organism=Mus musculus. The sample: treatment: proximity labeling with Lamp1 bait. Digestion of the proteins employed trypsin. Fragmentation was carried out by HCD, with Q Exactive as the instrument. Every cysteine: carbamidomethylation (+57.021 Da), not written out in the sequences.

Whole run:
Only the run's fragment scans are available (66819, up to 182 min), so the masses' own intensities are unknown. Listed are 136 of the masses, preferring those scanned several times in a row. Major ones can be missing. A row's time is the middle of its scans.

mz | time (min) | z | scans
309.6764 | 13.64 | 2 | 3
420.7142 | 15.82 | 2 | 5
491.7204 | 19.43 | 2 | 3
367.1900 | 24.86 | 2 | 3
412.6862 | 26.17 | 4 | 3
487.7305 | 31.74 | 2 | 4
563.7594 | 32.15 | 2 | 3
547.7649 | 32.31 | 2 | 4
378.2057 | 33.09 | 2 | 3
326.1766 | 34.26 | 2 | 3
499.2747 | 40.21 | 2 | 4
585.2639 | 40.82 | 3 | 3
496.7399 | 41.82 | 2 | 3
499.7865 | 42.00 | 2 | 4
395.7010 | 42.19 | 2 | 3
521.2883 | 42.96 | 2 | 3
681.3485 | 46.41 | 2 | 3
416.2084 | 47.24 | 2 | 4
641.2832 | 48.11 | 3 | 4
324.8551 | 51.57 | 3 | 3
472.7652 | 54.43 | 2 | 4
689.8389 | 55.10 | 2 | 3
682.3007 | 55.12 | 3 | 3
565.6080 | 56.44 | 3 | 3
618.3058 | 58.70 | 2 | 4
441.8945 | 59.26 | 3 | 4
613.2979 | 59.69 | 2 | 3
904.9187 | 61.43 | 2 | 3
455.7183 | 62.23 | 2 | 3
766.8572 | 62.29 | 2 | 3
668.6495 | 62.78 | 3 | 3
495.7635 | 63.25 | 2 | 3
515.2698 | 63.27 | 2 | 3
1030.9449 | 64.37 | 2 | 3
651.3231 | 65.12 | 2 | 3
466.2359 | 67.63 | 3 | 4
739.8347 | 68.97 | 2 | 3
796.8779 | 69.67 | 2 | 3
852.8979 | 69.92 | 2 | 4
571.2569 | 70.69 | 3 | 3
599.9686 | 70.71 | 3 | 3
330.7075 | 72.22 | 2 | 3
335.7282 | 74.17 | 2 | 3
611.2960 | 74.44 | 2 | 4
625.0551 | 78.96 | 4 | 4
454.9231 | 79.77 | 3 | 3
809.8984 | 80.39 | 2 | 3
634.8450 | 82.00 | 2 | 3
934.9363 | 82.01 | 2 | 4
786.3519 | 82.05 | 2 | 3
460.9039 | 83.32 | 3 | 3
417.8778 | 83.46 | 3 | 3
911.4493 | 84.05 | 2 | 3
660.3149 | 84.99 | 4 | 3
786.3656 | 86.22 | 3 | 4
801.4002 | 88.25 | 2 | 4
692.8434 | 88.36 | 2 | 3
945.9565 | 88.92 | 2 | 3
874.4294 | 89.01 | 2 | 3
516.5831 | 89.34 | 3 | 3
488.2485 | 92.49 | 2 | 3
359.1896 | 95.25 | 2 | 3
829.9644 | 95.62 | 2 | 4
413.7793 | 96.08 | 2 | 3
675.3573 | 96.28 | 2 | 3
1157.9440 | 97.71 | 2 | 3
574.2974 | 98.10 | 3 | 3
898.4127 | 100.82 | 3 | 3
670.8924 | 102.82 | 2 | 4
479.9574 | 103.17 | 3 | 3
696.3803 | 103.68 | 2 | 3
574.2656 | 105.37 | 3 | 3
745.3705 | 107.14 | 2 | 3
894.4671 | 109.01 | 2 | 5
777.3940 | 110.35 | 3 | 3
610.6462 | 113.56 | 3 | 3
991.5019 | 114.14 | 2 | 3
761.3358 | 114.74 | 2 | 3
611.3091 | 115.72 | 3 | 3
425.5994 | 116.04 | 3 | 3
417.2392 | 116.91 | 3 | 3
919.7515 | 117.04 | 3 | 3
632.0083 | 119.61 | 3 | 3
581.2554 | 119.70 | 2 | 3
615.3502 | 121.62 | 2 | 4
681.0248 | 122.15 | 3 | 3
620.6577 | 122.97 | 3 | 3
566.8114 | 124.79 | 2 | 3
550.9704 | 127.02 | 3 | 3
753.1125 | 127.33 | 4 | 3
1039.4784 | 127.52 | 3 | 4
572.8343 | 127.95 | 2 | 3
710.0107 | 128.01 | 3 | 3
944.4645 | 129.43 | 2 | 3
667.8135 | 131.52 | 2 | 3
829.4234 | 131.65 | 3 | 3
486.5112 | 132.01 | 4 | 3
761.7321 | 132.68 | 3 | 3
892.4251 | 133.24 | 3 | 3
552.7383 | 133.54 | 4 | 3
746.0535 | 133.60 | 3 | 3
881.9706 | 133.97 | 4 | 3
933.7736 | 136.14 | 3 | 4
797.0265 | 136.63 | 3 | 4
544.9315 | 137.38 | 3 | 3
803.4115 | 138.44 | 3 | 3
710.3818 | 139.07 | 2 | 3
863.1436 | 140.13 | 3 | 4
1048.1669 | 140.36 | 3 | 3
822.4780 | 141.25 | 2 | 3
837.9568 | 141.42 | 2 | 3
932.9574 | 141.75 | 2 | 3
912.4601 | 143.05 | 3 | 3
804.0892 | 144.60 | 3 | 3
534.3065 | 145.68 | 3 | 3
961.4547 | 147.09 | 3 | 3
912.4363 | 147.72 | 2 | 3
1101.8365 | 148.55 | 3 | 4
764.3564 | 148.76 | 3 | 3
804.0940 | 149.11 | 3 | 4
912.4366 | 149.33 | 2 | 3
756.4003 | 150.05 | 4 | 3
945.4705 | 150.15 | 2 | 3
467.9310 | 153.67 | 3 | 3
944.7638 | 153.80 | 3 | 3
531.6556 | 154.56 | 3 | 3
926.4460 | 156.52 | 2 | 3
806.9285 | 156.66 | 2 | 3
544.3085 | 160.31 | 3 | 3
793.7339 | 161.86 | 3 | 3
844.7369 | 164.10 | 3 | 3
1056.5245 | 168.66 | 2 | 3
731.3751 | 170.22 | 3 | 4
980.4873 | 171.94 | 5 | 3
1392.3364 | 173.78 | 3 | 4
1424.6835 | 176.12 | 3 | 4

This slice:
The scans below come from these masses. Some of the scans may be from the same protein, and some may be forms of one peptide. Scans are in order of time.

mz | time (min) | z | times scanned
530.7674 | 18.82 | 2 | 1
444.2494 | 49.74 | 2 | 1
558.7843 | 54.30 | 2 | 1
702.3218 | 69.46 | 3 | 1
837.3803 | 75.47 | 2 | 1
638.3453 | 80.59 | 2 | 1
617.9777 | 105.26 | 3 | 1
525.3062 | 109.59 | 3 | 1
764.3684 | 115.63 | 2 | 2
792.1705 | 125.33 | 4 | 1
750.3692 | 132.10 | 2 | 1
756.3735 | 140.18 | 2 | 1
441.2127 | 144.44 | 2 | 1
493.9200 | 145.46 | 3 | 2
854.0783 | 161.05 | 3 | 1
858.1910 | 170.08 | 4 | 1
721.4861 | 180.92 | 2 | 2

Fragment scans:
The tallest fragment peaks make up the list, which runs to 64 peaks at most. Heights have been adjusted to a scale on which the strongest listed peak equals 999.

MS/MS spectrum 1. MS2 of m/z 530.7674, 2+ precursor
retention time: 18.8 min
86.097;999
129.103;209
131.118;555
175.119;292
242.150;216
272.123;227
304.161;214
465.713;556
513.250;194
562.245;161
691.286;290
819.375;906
Ion assignments: 175.119 -> y1 | 304.161 -> y2 | 562.245 -> y4 | 691.286 -> y5 | 819.375 -> y6 | 242.150 -> b2 | 465.713 -> y7-NH3(2+) | 86.097 -> immonium L/I
What it could be:
#1 LQKEEEER (0.99)
Protein: Calcium-dependent secretion activator 1 (Cadps, Q80TJ1)

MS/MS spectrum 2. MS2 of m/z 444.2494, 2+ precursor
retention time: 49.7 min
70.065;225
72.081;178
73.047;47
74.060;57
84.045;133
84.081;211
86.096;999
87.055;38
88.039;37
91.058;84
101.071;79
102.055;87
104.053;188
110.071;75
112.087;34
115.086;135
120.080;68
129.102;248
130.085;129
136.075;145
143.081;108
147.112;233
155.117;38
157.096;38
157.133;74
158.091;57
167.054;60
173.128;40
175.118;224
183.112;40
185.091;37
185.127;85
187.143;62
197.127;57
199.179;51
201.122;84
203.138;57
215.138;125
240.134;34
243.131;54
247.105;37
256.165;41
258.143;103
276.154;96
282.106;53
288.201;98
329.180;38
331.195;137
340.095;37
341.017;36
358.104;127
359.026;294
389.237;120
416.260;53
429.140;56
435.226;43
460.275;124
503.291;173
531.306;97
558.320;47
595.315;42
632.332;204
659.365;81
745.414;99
Ion assignments: 175.118 -> y1 | 288.201 -> y2 | 416.260 -> y3 | 503.291 -> y4 | 632.332 -> y5 | 745.414 -> y6 | 143.081 -> b2 | 256.165 -> b3 | 158.091 -> y1-NH3 | 115.086 -> a2 | 329.180 -> int. SQL | 84.045 -> immonium E-H2O | 86.096 -> immonium L/I | 101.071 -> immonium Q | 102.055 -> immonium E | 112.087 -> immonium R-NH3
What it could be:
#1 AALESQLR (0.99)
Protein: Citron Rho-interacting kinase (Cit, P49025)

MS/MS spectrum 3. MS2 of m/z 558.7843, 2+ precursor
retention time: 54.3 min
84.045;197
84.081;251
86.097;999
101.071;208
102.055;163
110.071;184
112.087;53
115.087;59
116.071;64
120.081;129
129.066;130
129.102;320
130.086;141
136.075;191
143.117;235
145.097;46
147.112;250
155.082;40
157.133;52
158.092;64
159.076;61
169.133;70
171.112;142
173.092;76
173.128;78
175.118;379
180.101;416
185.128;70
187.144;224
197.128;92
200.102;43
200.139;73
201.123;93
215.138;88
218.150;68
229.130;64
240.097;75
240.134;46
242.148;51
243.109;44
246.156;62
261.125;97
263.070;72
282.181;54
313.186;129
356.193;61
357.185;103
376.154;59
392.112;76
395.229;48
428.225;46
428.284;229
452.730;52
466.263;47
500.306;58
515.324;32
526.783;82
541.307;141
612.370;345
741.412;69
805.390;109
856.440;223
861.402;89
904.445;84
Ion assignments: 147.112 -> y1 | 218.150 -> y2 | 428.284 -> y4 | 612.370 -> y6 | 741.412 -> y7 | 856.440 -> y8 | 261.125 -> b2 | 376.154 -> b3 | 129.102 -> y1-H2O | 130.086 -> y1-NH3 | 200.139 -> y2-H2O | 201.123 -> y2-NH3 | 197.128 -> b2-CH4SO | 526.783 -> p-CH4SO(2+) | 282.181 -> int. PLA | 392.112 -> int. M[+15.9949]DE | 395.229 -> int. PSPL | 466.263 -> int. PSPLA | 84.045 -> immonium E-H2O | 84.081 -> immonium K-NH3 | 86.097 -> immonium L/I | 102.055 -> immonium E
What it could be:
#1 IM[+15.9949]DEPSPLAK (0.99)
Protein: Isoform 2 of Acetyl-CoA carboxylase 1 (Acaca, Q5SWU9-2)

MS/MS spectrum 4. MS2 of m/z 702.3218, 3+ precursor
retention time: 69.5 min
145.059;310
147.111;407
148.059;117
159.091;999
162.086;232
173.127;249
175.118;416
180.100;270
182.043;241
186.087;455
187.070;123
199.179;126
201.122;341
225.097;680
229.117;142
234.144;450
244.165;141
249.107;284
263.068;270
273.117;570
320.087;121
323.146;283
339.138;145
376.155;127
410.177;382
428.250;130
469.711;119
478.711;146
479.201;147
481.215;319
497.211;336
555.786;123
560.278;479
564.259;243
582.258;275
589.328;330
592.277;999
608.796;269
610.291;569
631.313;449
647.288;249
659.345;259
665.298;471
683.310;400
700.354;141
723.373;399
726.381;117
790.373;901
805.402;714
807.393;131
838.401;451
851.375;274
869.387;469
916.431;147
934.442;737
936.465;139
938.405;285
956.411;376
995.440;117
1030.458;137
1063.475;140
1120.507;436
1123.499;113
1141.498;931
Ion assignments: 147.111 -> y1 | 234.144 -> y2 | 589.328 -> y5 | 805.402 -> y7 | 934.442 -> y8 | 1063.475 -> y9 | 1120.507 -> y10 | 225.097 -> b2 | 339.138 -> b3 | 410.177 -> b4 | 497.211 -> b5 | 249.107 -> b5(2+) | 610.291 -> b6 | 723.373 -> b7 | 838.401 -> b8 | 700.354 -> y6-H2O | 916.431 -> y8-H2O | 479.201 -> b5-H2O | 592.277 -> b6-H2O | 273.117 -> int. NAS | 320.087 -> int. DM[+15.9949]G | 323.146 -> int. HNA | 376.155 -> int. IDM[+15.9949]
What it could be:
#1 SHNASIIDM[+15.9949]GEESENQLSK (0.99)
Protein: Calcium-dependent secretion activator 1 (Cadps, Q80TJ1)

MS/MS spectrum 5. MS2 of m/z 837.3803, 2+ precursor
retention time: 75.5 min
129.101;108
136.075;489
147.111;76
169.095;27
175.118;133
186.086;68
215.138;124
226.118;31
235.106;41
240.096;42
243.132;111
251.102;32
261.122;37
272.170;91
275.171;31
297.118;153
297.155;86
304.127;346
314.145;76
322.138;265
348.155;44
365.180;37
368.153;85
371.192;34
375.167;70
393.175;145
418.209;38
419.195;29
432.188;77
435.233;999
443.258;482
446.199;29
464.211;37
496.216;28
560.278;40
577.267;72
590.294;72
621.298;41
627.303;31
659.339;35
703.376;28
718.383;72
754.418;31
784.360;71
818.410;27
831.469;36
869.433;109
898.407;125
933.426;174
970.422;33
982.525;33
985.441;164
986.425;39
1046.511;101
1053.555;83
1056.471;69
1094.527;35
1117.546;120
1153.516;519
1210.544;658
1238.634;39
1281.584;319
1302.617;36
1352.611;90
Ion assignments: 175.118 -> y1 | 435.233 -> y3 | 621.298 -> y5 | 784.360 -> y6 | 898.407 -> y7 | 985.441 -> y8 | 1056.471 -> y9 | 1153.516 -> y10 | 577.267 -> y10(2+) | 1210.544 -> y11 | 1281.584 -> y12 | 1352.611 -> y13 | 322.138 -> b3 | 393.175 -> b4 | 464.211 -> b5 | 418.209 -> y3-NH3 | 304.127 -> b3-H2O | 375.167 -> b4-H2O | 446.199 -> b5-H2O | 365.180 -> a4 | 169.095 -> int. PA | 226.118 -> int. AGP | 235.106 -> int. YA | 251.102 -> int. SY | 261.122 -> int. PY | 297.155 -> int. AAGP | 136.075 -> immonium Y
What it could be:
#1 ASYAAGPASNYADPYR (0.98)
Protein: Catenin delta-2 (Ctnnd2, O35927)
Another precursor seems to contribute: LEQGQAIDDLM[+15.9949]PAQK/2 at m/z 836.91, with 147.111 -> y1 | 243.132 -> b2 | 275.171 -> y2 | 371.192 -> b3 | 443.258 -> y4 | 590.294 -> y5 | 627.303 -> b6 | 703.376 -> y6 | 818.410 -> y7 | 933.426 -> y8 | 1046.511 -> y9 | 1117.546 -> y10

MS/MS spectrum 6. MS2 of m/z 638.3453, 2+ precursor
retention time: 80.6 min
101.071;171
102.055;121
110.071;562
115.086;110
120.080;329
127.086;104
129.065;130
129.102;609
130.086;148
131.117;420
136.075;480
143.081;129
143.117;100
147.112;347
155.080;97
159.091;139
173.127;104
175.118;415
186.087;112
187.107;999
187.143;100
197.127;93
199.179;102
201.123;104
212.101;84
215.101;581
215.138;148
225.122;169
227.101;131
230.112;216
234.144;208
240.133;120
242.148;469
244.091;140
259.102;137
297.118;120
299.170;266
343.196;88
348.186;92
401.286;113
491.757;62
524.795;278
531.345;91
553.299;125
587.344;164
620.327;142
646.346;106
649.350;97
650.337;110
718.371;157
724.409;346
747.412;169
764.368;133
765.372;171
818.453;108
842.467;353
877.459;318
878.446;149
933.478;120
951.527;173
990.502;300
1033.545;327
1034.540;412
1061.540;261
Ion assignments: 147.112 -> y1 | 234.144 -> y2 | 650.337 -> y6 | 765.372 -> y7 | 878.446 -> y8 | 1034.540 -> y10 | 242.148 -> b2 | 299.170 -> b3 | 129.102 -> y1-H2O | 130.086 -> y1-NH3 | 225.122 -> b2-NH3 | 101.071 -> immonium Q
What it could be:
#1 LQGVLDSTLN[+0.9840]SK (0.15)
#2 LQGVLDSTLNSK via the M+1 peak (0.10)
A deamidated peptide is hard to tell from a heavier isotope of the unmodified one.
Protein: Calcium-dependent secretion activator 1 (Cadps, Q80TJ1), if the peptide is right

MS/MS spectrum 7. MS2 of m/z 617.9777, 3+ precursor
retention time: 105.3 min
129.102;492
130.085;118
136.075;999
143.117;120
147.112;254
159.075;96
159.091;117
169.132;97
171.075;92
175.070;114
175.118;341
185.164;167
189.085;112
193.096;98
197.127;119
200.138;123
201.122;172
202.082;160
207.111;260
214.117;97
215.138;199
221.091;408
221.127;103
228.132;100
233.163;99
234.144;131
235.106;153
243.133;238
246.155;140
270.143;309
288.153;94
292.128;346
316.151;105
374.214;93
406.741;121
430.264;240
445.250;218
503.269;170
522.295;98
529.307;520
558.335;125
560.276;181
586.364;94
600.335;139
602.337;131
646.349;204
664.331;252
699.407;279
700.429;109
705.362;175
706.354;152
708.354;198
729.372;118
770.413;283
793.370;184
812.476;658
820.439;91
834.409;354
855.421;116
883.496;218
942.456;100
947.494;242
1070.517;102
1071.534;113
Ion assignments: 147.112 -> y1 | 234.144 -> y2 | 430.264 -> y4 | 664.331 -> y6 | 793.370 -> y7 | 175.070 -> b2 | 129.102 -> y1-H2O | 130.085 -> y1-NH3 | 560.276 -> y5-NH3 | 600.335 -> y6-CH4SO | 729.372 -> y7-CH4SO
What it could be:
#1 SSVNLLM[+15.9949]ANLESM[+15.9949]PVSK (0.90)
Protein: Calcium-dependent secretion activator 1 (Cadps, Q80TJ1)

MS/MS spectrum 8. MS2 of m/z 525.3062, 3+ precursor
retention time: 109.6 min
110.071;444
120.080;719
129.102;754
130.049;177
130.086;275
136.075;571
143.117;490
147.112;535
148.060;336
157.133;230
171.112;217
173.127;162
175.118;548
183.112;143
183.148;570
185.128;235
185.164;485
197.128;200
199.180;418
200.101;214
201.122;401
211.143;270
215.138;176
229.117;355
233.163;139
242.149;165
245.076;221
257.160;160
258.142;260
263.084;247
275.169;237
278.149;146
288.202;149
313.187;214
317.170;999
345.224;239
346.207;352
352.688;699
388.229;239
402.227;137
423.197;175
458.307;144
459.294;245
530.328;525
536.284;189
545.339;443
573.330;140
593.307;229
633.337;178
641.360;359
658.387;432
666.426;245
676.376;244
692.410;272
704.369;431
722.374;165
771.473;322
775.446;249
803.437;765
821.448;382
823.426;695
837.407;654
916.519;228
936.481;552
Ion assignments: 147.112 -> y1 | 275.169 -> y2 | 346.207 -> y3 | 459.294 -> y4 | 530.328 -> y5 | 658.387 -> y6 | 771.473 -> y7 | 211.143 -> b2 | 633.337 -> b6 | 317.170 -> b6(2+) | 704.369 -> b7 | 352.688 -> b7(2+) | 803.437 -> b8 | 402.227 -> b8(2+) | 916.519 -> b9 | 129.102 -> y1-H2O | 130.086 -> y1-NH3 | 257.160 -> y2-H2O | 258.142 -> y2-NH3 | 641.360 -> y6-NH3 | 183.148 -> a2 | 676.376 -> a7 | 775.446 -> a8 | 313.187 -> int. IQA | 423.197 -> int. LGHD | 110.071 -> immonium H
What it could be:
#1 PLLGHDAVIQALAQK (0.99)
Protein: Calmodulin-regulated spectrin-associated protein 2 (Camsap2, Q8C1B1)

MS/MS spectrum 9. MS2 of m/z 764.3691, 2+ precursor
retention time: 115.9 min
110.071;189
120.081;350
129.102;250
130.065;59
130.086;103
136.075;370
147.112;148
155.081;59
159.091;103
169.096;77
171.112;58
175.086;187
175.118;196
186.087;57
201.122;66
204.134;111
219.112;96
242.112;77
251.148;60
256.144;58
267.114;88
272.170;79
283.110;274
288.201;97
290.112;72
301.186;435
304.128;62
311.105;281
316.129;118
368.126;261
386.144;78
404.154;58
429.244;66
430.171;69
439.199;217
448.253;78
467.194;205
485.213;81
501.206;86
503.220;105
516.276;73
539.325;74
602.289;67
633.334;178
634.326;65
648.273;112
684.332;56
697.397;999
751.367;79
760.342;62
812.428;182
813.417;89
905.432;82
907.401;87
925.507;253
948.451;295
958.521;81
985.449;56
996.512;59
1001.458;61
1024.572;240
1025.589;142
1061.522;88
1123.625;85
Ion assignments: 147.112 -> y1 | 204.134 -> y2 | 301.186 -> y3 | 448.253 -> y4 | 633.334 -> y6 | 948.451 -> y8 | 311.105 -> b2 | 368.126 -> b3 | 467.194 -> b4 | 129.102 -> y1-H2O | 130.086 -> y1-NH3 | 304.128 -> b3-CH4SO | 516.276 -> b5-CH4SO | 283.110 -> a2 | 439.199 -> a4 | 404.154 -> int. W[+31.9898]NA | 430.171 -> int. PW[+31.9898]N | 501.206 -> int. PW[+31.9898]NA | 648.273 -> int. PW[+31.9898]NAF | 120.081 -> immonium F | 136.075 -> immonium Y | 159.091 -> immonium W
What it could be:
#1 M[+15.9949]YGVLPW[+31.9898]NAFPGK (0.90)
Protein: Myelin proteolipid protein (Plp1, P60202)

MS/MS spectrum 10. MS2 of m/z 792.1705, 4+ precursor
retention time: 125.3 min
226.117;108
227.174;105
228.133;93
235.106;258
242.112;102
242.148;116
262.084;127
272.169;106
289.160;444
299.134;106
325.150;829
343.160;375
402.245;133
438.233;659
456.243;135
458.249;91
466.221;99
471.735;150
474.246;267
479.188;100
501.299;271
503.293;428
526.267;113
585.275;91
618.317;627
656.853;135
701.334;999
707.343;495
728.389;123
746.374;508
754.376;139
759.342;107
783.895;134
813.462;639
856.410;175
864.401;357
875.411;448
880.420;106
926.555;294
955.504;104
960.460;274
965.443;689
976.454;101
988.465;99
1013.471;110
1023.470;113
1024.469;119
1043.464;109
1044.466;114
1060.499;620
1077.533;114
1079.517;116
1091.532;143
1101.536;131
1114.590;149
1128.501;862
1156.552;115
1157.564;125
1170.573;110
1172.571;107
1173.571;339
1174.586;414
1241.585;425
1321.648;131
Ion assignments: 289.160 -> y3 | 402.245 -> y4 | 503.293 -> y5 | 618.317 -> y6 | 746.374 -> y7 | 875.411 -> y8 | 1060.499 -> y10 | 1173.571 -> y11 | 1023.470 -> b10 | 1043.464 -> y10-NH3 | 1156.552 -> y11-NH3 | 228.133 -> int. LGG | 1024.469 -> b10+i | 1044.466 -> y10-NH3+i | 1157.564 -> y11-NH3+i
What it could be:
#1 GSGENLAAWHPIKPHGILILGQEQDTLGGR via the M+1 peak (0.85)
Protein: Neuronal pentraxin receptor (Nptxr, Q99J85)

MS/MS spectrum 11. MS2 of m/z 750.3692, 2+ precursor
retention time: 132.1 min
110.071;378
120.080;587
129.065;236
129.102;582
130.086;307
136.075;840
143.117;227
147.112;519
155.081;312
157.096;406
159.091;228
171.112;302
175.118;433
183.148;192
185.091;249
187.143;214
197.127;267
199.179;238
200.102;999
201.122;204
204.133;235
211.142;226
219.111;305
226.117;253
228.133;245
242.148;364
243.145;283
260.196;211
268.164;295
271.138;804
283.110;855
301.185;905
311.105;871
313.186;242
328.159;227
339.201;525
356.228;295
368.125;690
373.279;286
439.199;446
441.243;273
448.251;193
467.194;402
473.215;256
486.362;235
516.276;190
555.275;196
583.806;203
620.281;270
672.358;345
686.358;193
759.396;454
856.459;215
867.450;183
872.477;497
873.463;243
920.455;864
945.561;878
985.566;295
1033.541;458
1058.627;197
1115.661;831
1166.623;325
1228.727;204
Against scan 9, this peptide measures about 28.00 Da lighter. Recurring here: scan 9's b2, b3, b4, y1, y2, y3 and y4. Moved by the same mass: scan 9's y8 to 920.455.
Ion assignments: 147.112 -> y1 | 204.133 -> y2 | 301.185 -> y3 | 448.251 -> y4 | 920.455 -> y8 | 1033.541 -> y9 | 311.105 -> b2 | 368.125 -> b3 | 467.194 -> b4 | 129.102 -> y1-H2O | 130.086 -> y1-NH3 | 516.276 -> b5-CH4SO | 283.110 -> a2 | 439.199 -> a4 | 473.215 -> int. PW[+3.9949]NA | 620.281 -> int. PW[+3.9949]NAF | 120.080 -> immonium F | 136.075 -> immonium Y | 159.091 -> immonium W
What it could be:
#1 M[+15.9949]YGVLPW[+3.9949]NAFPGK (0.85)
Protein: Myelin proteolipid protein (Plp1, P60202)

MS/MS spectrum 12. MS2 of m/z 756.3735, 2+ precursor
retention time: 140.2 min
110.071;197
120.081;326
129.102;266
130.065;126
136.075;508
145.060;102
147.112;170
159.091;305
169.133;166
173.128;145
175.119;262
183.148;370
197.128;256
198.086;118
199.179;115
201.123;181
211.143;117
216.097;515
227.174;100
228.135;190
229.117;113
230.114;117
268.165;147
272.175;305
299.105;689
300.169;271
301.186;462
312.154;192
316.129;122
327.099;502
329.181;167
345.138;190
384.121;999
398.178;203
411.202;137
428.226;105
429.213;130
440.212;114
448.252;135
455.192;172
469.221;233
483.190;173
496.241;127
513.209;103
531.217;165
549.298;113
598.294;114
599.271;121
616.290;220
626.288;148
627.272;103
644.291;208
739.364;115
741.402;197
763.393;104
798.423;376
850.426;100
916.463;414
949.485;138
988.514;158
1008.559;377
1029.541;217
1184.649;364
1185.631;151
Against scan 9, the neutral mass is about 15.99 Da lighter. Recurring here: that scan's y1, y3 and y4.
Ion assignments: 147.112 -> y1 | 301.186 -> y3 | 448.252 -> y4 | 916.463 -> y8 | 1029.541 -> y9 | 1185.631 -> y11 | 327.099 -> b2 | 384.121 -> b3 | 483.190 -> b4 | 129.102 -> y1-H2O | 299.105 -> a2 | 455.192 -> a4 | 398.178 -> int. PWN | 120.081 -> immonium F | 136.075 -> immonium Y | 159.091 -> immonium W
What it could be:
#1 M[+31.9898]YGVLPWNAFPGK (0.85)
Protein: Myelin proteolipid protein (Plp1, P60202)

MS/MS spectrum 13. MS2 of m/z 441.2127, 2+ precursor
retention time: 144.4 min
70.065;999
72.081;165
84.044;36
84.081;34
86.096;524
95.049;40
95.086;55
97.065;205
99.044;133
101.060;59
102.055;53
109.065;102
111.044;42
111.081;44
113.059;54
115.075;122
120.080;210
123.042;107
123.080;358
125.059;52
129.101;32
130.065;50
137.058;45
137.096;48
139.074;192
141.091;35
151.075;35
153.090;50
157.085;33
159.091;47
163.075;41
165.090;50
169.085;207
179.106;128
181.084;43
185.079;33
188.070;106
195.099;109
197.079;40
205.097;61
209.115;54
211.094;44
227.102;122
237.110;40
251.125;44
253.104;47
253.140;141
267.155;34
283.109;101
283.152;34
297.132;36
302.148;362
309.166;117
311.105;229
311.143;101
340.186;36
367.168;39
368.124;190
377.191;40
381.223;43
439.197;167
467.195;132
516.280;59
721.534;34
Compared with scan 11, this peptide measures about 618.31 Da lighter. Shared peaks include that scan's b2, b3 and b4. Shifted by that mass: scan 11's y8 to 302.148 (y2 here).
Ion assignments: 205.097 -> y1 | 302.148 -> y2 | 311.105 -> b2 | 368.124 -> b3 | 467.195 -> b4 | 516.280 -> b5-CH4SO | 283.109 -> a2 | 439.197 -> a4 | 70.065 -> immonium P | 72.081 -> immonium V | 86.096 -> immonium L/I | 159.091 -> immonium W
What it could be:
#1 M[+15.9949]YGVLPW (0.98)
Protein: Myelin proteolipid protein (Plp1, P60202)

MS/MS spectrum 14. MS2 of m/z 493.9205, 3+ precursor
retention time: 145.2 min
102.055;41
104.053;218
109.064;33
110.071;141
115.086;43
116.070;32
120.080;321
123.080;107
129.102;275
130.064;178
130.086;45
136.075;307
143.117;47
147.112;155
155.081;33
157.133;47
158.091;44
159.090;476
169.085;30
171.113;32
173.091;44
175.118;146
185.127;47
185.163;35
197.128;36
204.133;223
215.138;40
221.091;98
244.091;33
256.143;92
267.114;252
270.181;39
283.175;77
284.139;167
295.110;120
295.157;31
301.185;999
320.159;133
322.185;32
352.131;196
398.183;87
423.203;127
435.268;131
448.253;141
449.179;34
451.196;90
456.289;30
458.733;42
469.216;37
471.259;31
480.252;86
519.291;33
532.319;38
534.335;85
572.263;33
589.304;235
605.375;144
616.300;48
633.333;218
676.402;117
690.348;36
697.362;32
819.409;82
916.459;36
Compared with scan 12, the neutral mass is about 31.99 Da lighter. Shared peaks include that scan's y1, y3, y4 and y8. Shifted by that mass: scan 12's b2 to 295.110, b3 to 352.131, b4 to 451.196.
Ion assignments: 147.112 -> y1 | 204.133 -> y2 | 301.185 -> y3 | 448.253 -> y4 | 519.291 -> y5 | 633.333 -> y6 | 819.409 -> y7 | 916.459 -> y8 | 458.733 -> y8(2+) | 295.110 -> b2 | 352.131 -> b3 | 451.196 -> b4 | 129.102 -> y1-H2O | 130.086 -> y1-NH3 | 283.175 -> y3-H2O | 616.300 -> y6-NH3 | 267.114 -> a2 | 423.203 -> a4 | 155.081 -> int. PG | 221.091 -> int. YG | 256.143 -> int. PW-CO | 270.181 -> int. GVL | 284.139 -> int. PW | 320.159 -> int. YGV | 398.183 -> int. PWN | 469.216 -> int. PWNA | 104.053 -> immonium M | 120.080 -> immonium F | 136.075 -> immonium Y | 159.090 -> immonium W
What it could be:
#1 MYGVLPWNAFPGK (0.99)
Protein: Myelin proteolipid protein (Plp1, P60202)
Another precursor seems to contribute: NEGVATYAAAVLFR/3 at m/z 494.60, with 175.118 -> y1 | 244.091 -> b2 | 322.185 -> y2 | 435.268 -> y3 | 534.335 -> y4 | 572.263 -> b6 | 605.375 -> y5

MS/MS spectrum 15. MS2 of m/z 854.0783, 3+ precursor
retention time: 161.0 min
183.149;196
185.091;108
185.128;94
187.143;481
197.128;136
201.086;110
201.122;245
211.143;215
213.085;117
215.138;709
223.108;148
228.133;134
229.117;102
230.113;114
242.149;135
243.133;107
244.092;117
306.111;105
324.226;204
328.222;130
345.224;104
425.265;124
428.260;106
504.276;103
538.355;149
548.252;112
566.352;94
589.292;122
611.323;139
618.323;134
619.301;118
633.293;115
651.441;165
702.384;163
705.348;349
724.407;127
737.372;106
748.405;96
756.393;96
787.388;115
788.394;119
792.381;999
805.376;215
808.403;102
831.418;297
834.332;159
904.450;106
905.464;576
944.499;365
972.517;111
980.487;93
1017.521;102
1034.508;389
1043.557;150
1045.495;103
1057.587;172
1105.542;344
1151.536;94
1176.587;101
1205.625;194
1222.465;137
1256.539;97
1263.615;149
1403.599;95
Ion assignments: 345.224 -> y3 | 589.292 -> y5 | 702.384 -> y6 | 831.418 -> y7 | 944.499 -> y8 | 1057.587 -> y9 | 834.332 -> b8 | 1222.465 -> b11
What it could be:
#1 RDTM[+15.9949]ADGAWDSPALLLELEDAVR (0.90)
Protein: Neuronal pentraxin receptor (Nptxr, Q99J85)

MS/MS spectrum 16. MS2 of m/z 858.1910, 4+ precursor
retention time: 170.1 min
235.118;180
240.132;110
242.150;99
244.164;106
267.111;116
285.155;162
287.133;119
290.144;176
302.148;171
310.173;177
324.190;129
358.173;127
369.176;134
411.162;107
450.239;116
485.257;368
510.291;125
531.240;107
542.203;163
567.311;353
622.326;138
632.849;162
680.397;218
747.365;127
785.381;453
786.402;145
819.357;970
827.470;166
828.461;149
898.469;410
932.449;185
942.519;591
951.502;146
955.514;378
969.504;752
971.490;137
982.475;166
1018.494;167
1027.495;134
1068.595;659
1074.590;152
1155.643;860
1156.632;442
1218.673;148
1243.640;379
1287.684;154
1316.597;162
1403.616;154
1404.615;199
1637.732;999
Ion assignments: 290.144 -> y2 | 1316.597 -> y11 | 1403.616 -> y12 | 1637.732 -> y14 | 819.357 -> y14(2+) | 932.449 -> y16(2+) | 358.173 -> b3 | 785.381 -> b7 | 898.469 -> b8 | 969.504 -> b9 | 1068.595 -> b10 | 1243.640 -> b23(2+) | 951.502 -> b9-H2O | 235.118 -> int. PH | 242.150 -> int. IQ | 285.155 -> int. NAV | 287.133 -> int. TNA | 567.311 -> int. PIIQD | 1404.615 -> y12+i
What it could be:
#1 M[+15.9949]PIIQDALAVLTNAVIIPHSGWENSPLQDDR (0.90)
Protein: Catenin delta-2 (Ctnnd2, O35927)

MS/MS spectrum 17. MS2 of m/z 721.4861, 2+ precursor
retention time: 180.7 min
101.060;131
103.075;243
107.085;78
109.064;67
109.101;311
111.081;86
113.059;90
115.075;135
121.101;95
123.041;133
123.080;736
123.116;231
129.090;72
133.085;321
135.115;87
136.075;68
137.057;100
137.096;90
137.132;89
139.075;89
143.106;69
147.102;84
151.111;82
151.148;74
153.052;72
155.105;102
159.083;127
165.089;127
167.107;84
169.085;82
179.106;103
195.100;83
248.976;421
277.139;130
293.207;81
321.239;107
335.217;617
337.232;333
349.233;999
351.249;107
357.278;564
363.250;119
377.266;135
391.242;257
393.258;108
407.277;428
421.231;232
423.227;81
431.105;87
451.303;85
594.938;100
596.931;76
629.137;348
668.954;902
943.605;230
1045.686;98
Ion assignments: none made
What it could be: unidentified

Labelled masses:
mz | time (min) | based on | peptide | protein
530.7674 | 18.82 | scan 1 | LQKEEEER | Cadps
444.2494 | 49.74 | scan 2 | AALESQLR | Cit
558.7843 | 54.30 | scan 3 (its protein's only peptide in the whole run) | IM[+15.9949]DEPSPLAK | Acaca (rests on one peptide)
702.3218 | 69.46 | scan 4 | SHNASIIDM[+15.9949]GEESENQLSK | Cadps
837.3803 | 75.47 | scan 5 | ASYAAGPASNYADPYR | Ctnnd2
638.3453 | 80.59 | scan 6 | LQGVLDSTLN[+0.9840]SK (only a guess) | Cadps, if the peptide is right
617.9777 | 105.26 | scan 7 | SSVNLLM[+15.9949]ANLESM[+15.9949]PVSK | Cadps
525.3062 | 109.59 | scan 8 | PLLGHDAVIQALAQK | Camsap2
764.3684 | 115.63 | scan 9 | M[+15.9949]YGVLPW[+31.9898]NAFPGK | Plp1
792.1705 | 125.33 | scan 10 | GSGENLAAWHPIKPHGILILGQEQDTLGGR via the M+1 peak | Nptxr
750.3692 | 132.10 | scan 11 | M[+15.9949]YGVLPW[+3.9949]NAFPGK | Plp1
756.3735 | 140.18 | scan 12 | M[+31.9898]YGVLPWNAFPGK | Plp1
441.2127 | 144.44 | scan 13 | M[+15.9949]YGVLPW | Plp1
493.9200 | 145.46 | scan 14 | MYGVLPWNAFPGK | Plp1
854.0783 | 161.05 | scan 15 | RDTM[+15.9949]ADGAWDSPALLLELEDAVR | Nptxr
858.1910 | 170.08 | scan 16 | M[+15.9949]PIIQDALAVLTNAVIIPHSGWENSPLQDDR | Ctnnd2
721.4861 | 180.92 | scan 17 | no label | -

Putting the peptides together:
- Scans 1, 4 and 7: 3 peptides of Calcium-dependent secretion activator 1 (Cadps, Q80TJ1). These scans cover residues 106-113, 343-359 and 371-389 of its 1355 residues. Scan 6 may belong here too.
- Scans 5 and 16: 2 peptides of Catenin delta-2 (Ctnnd2, O35927). These scans cover residues 486-501 and 669-699 of its 1247 residues.
- Scans 9, 11, 12, 13 and 14: 2 peptides of Myelin proteolipid protein (Plp1, P60202). These scans cover residues 206-218 of its 277 residues.
- Scans 10 and 15: 2 peptides of Neuronal pentraxin receptor (Nptxr, Q99J85). These scans cover residues 171-193 and 396-425 of its 493 residues.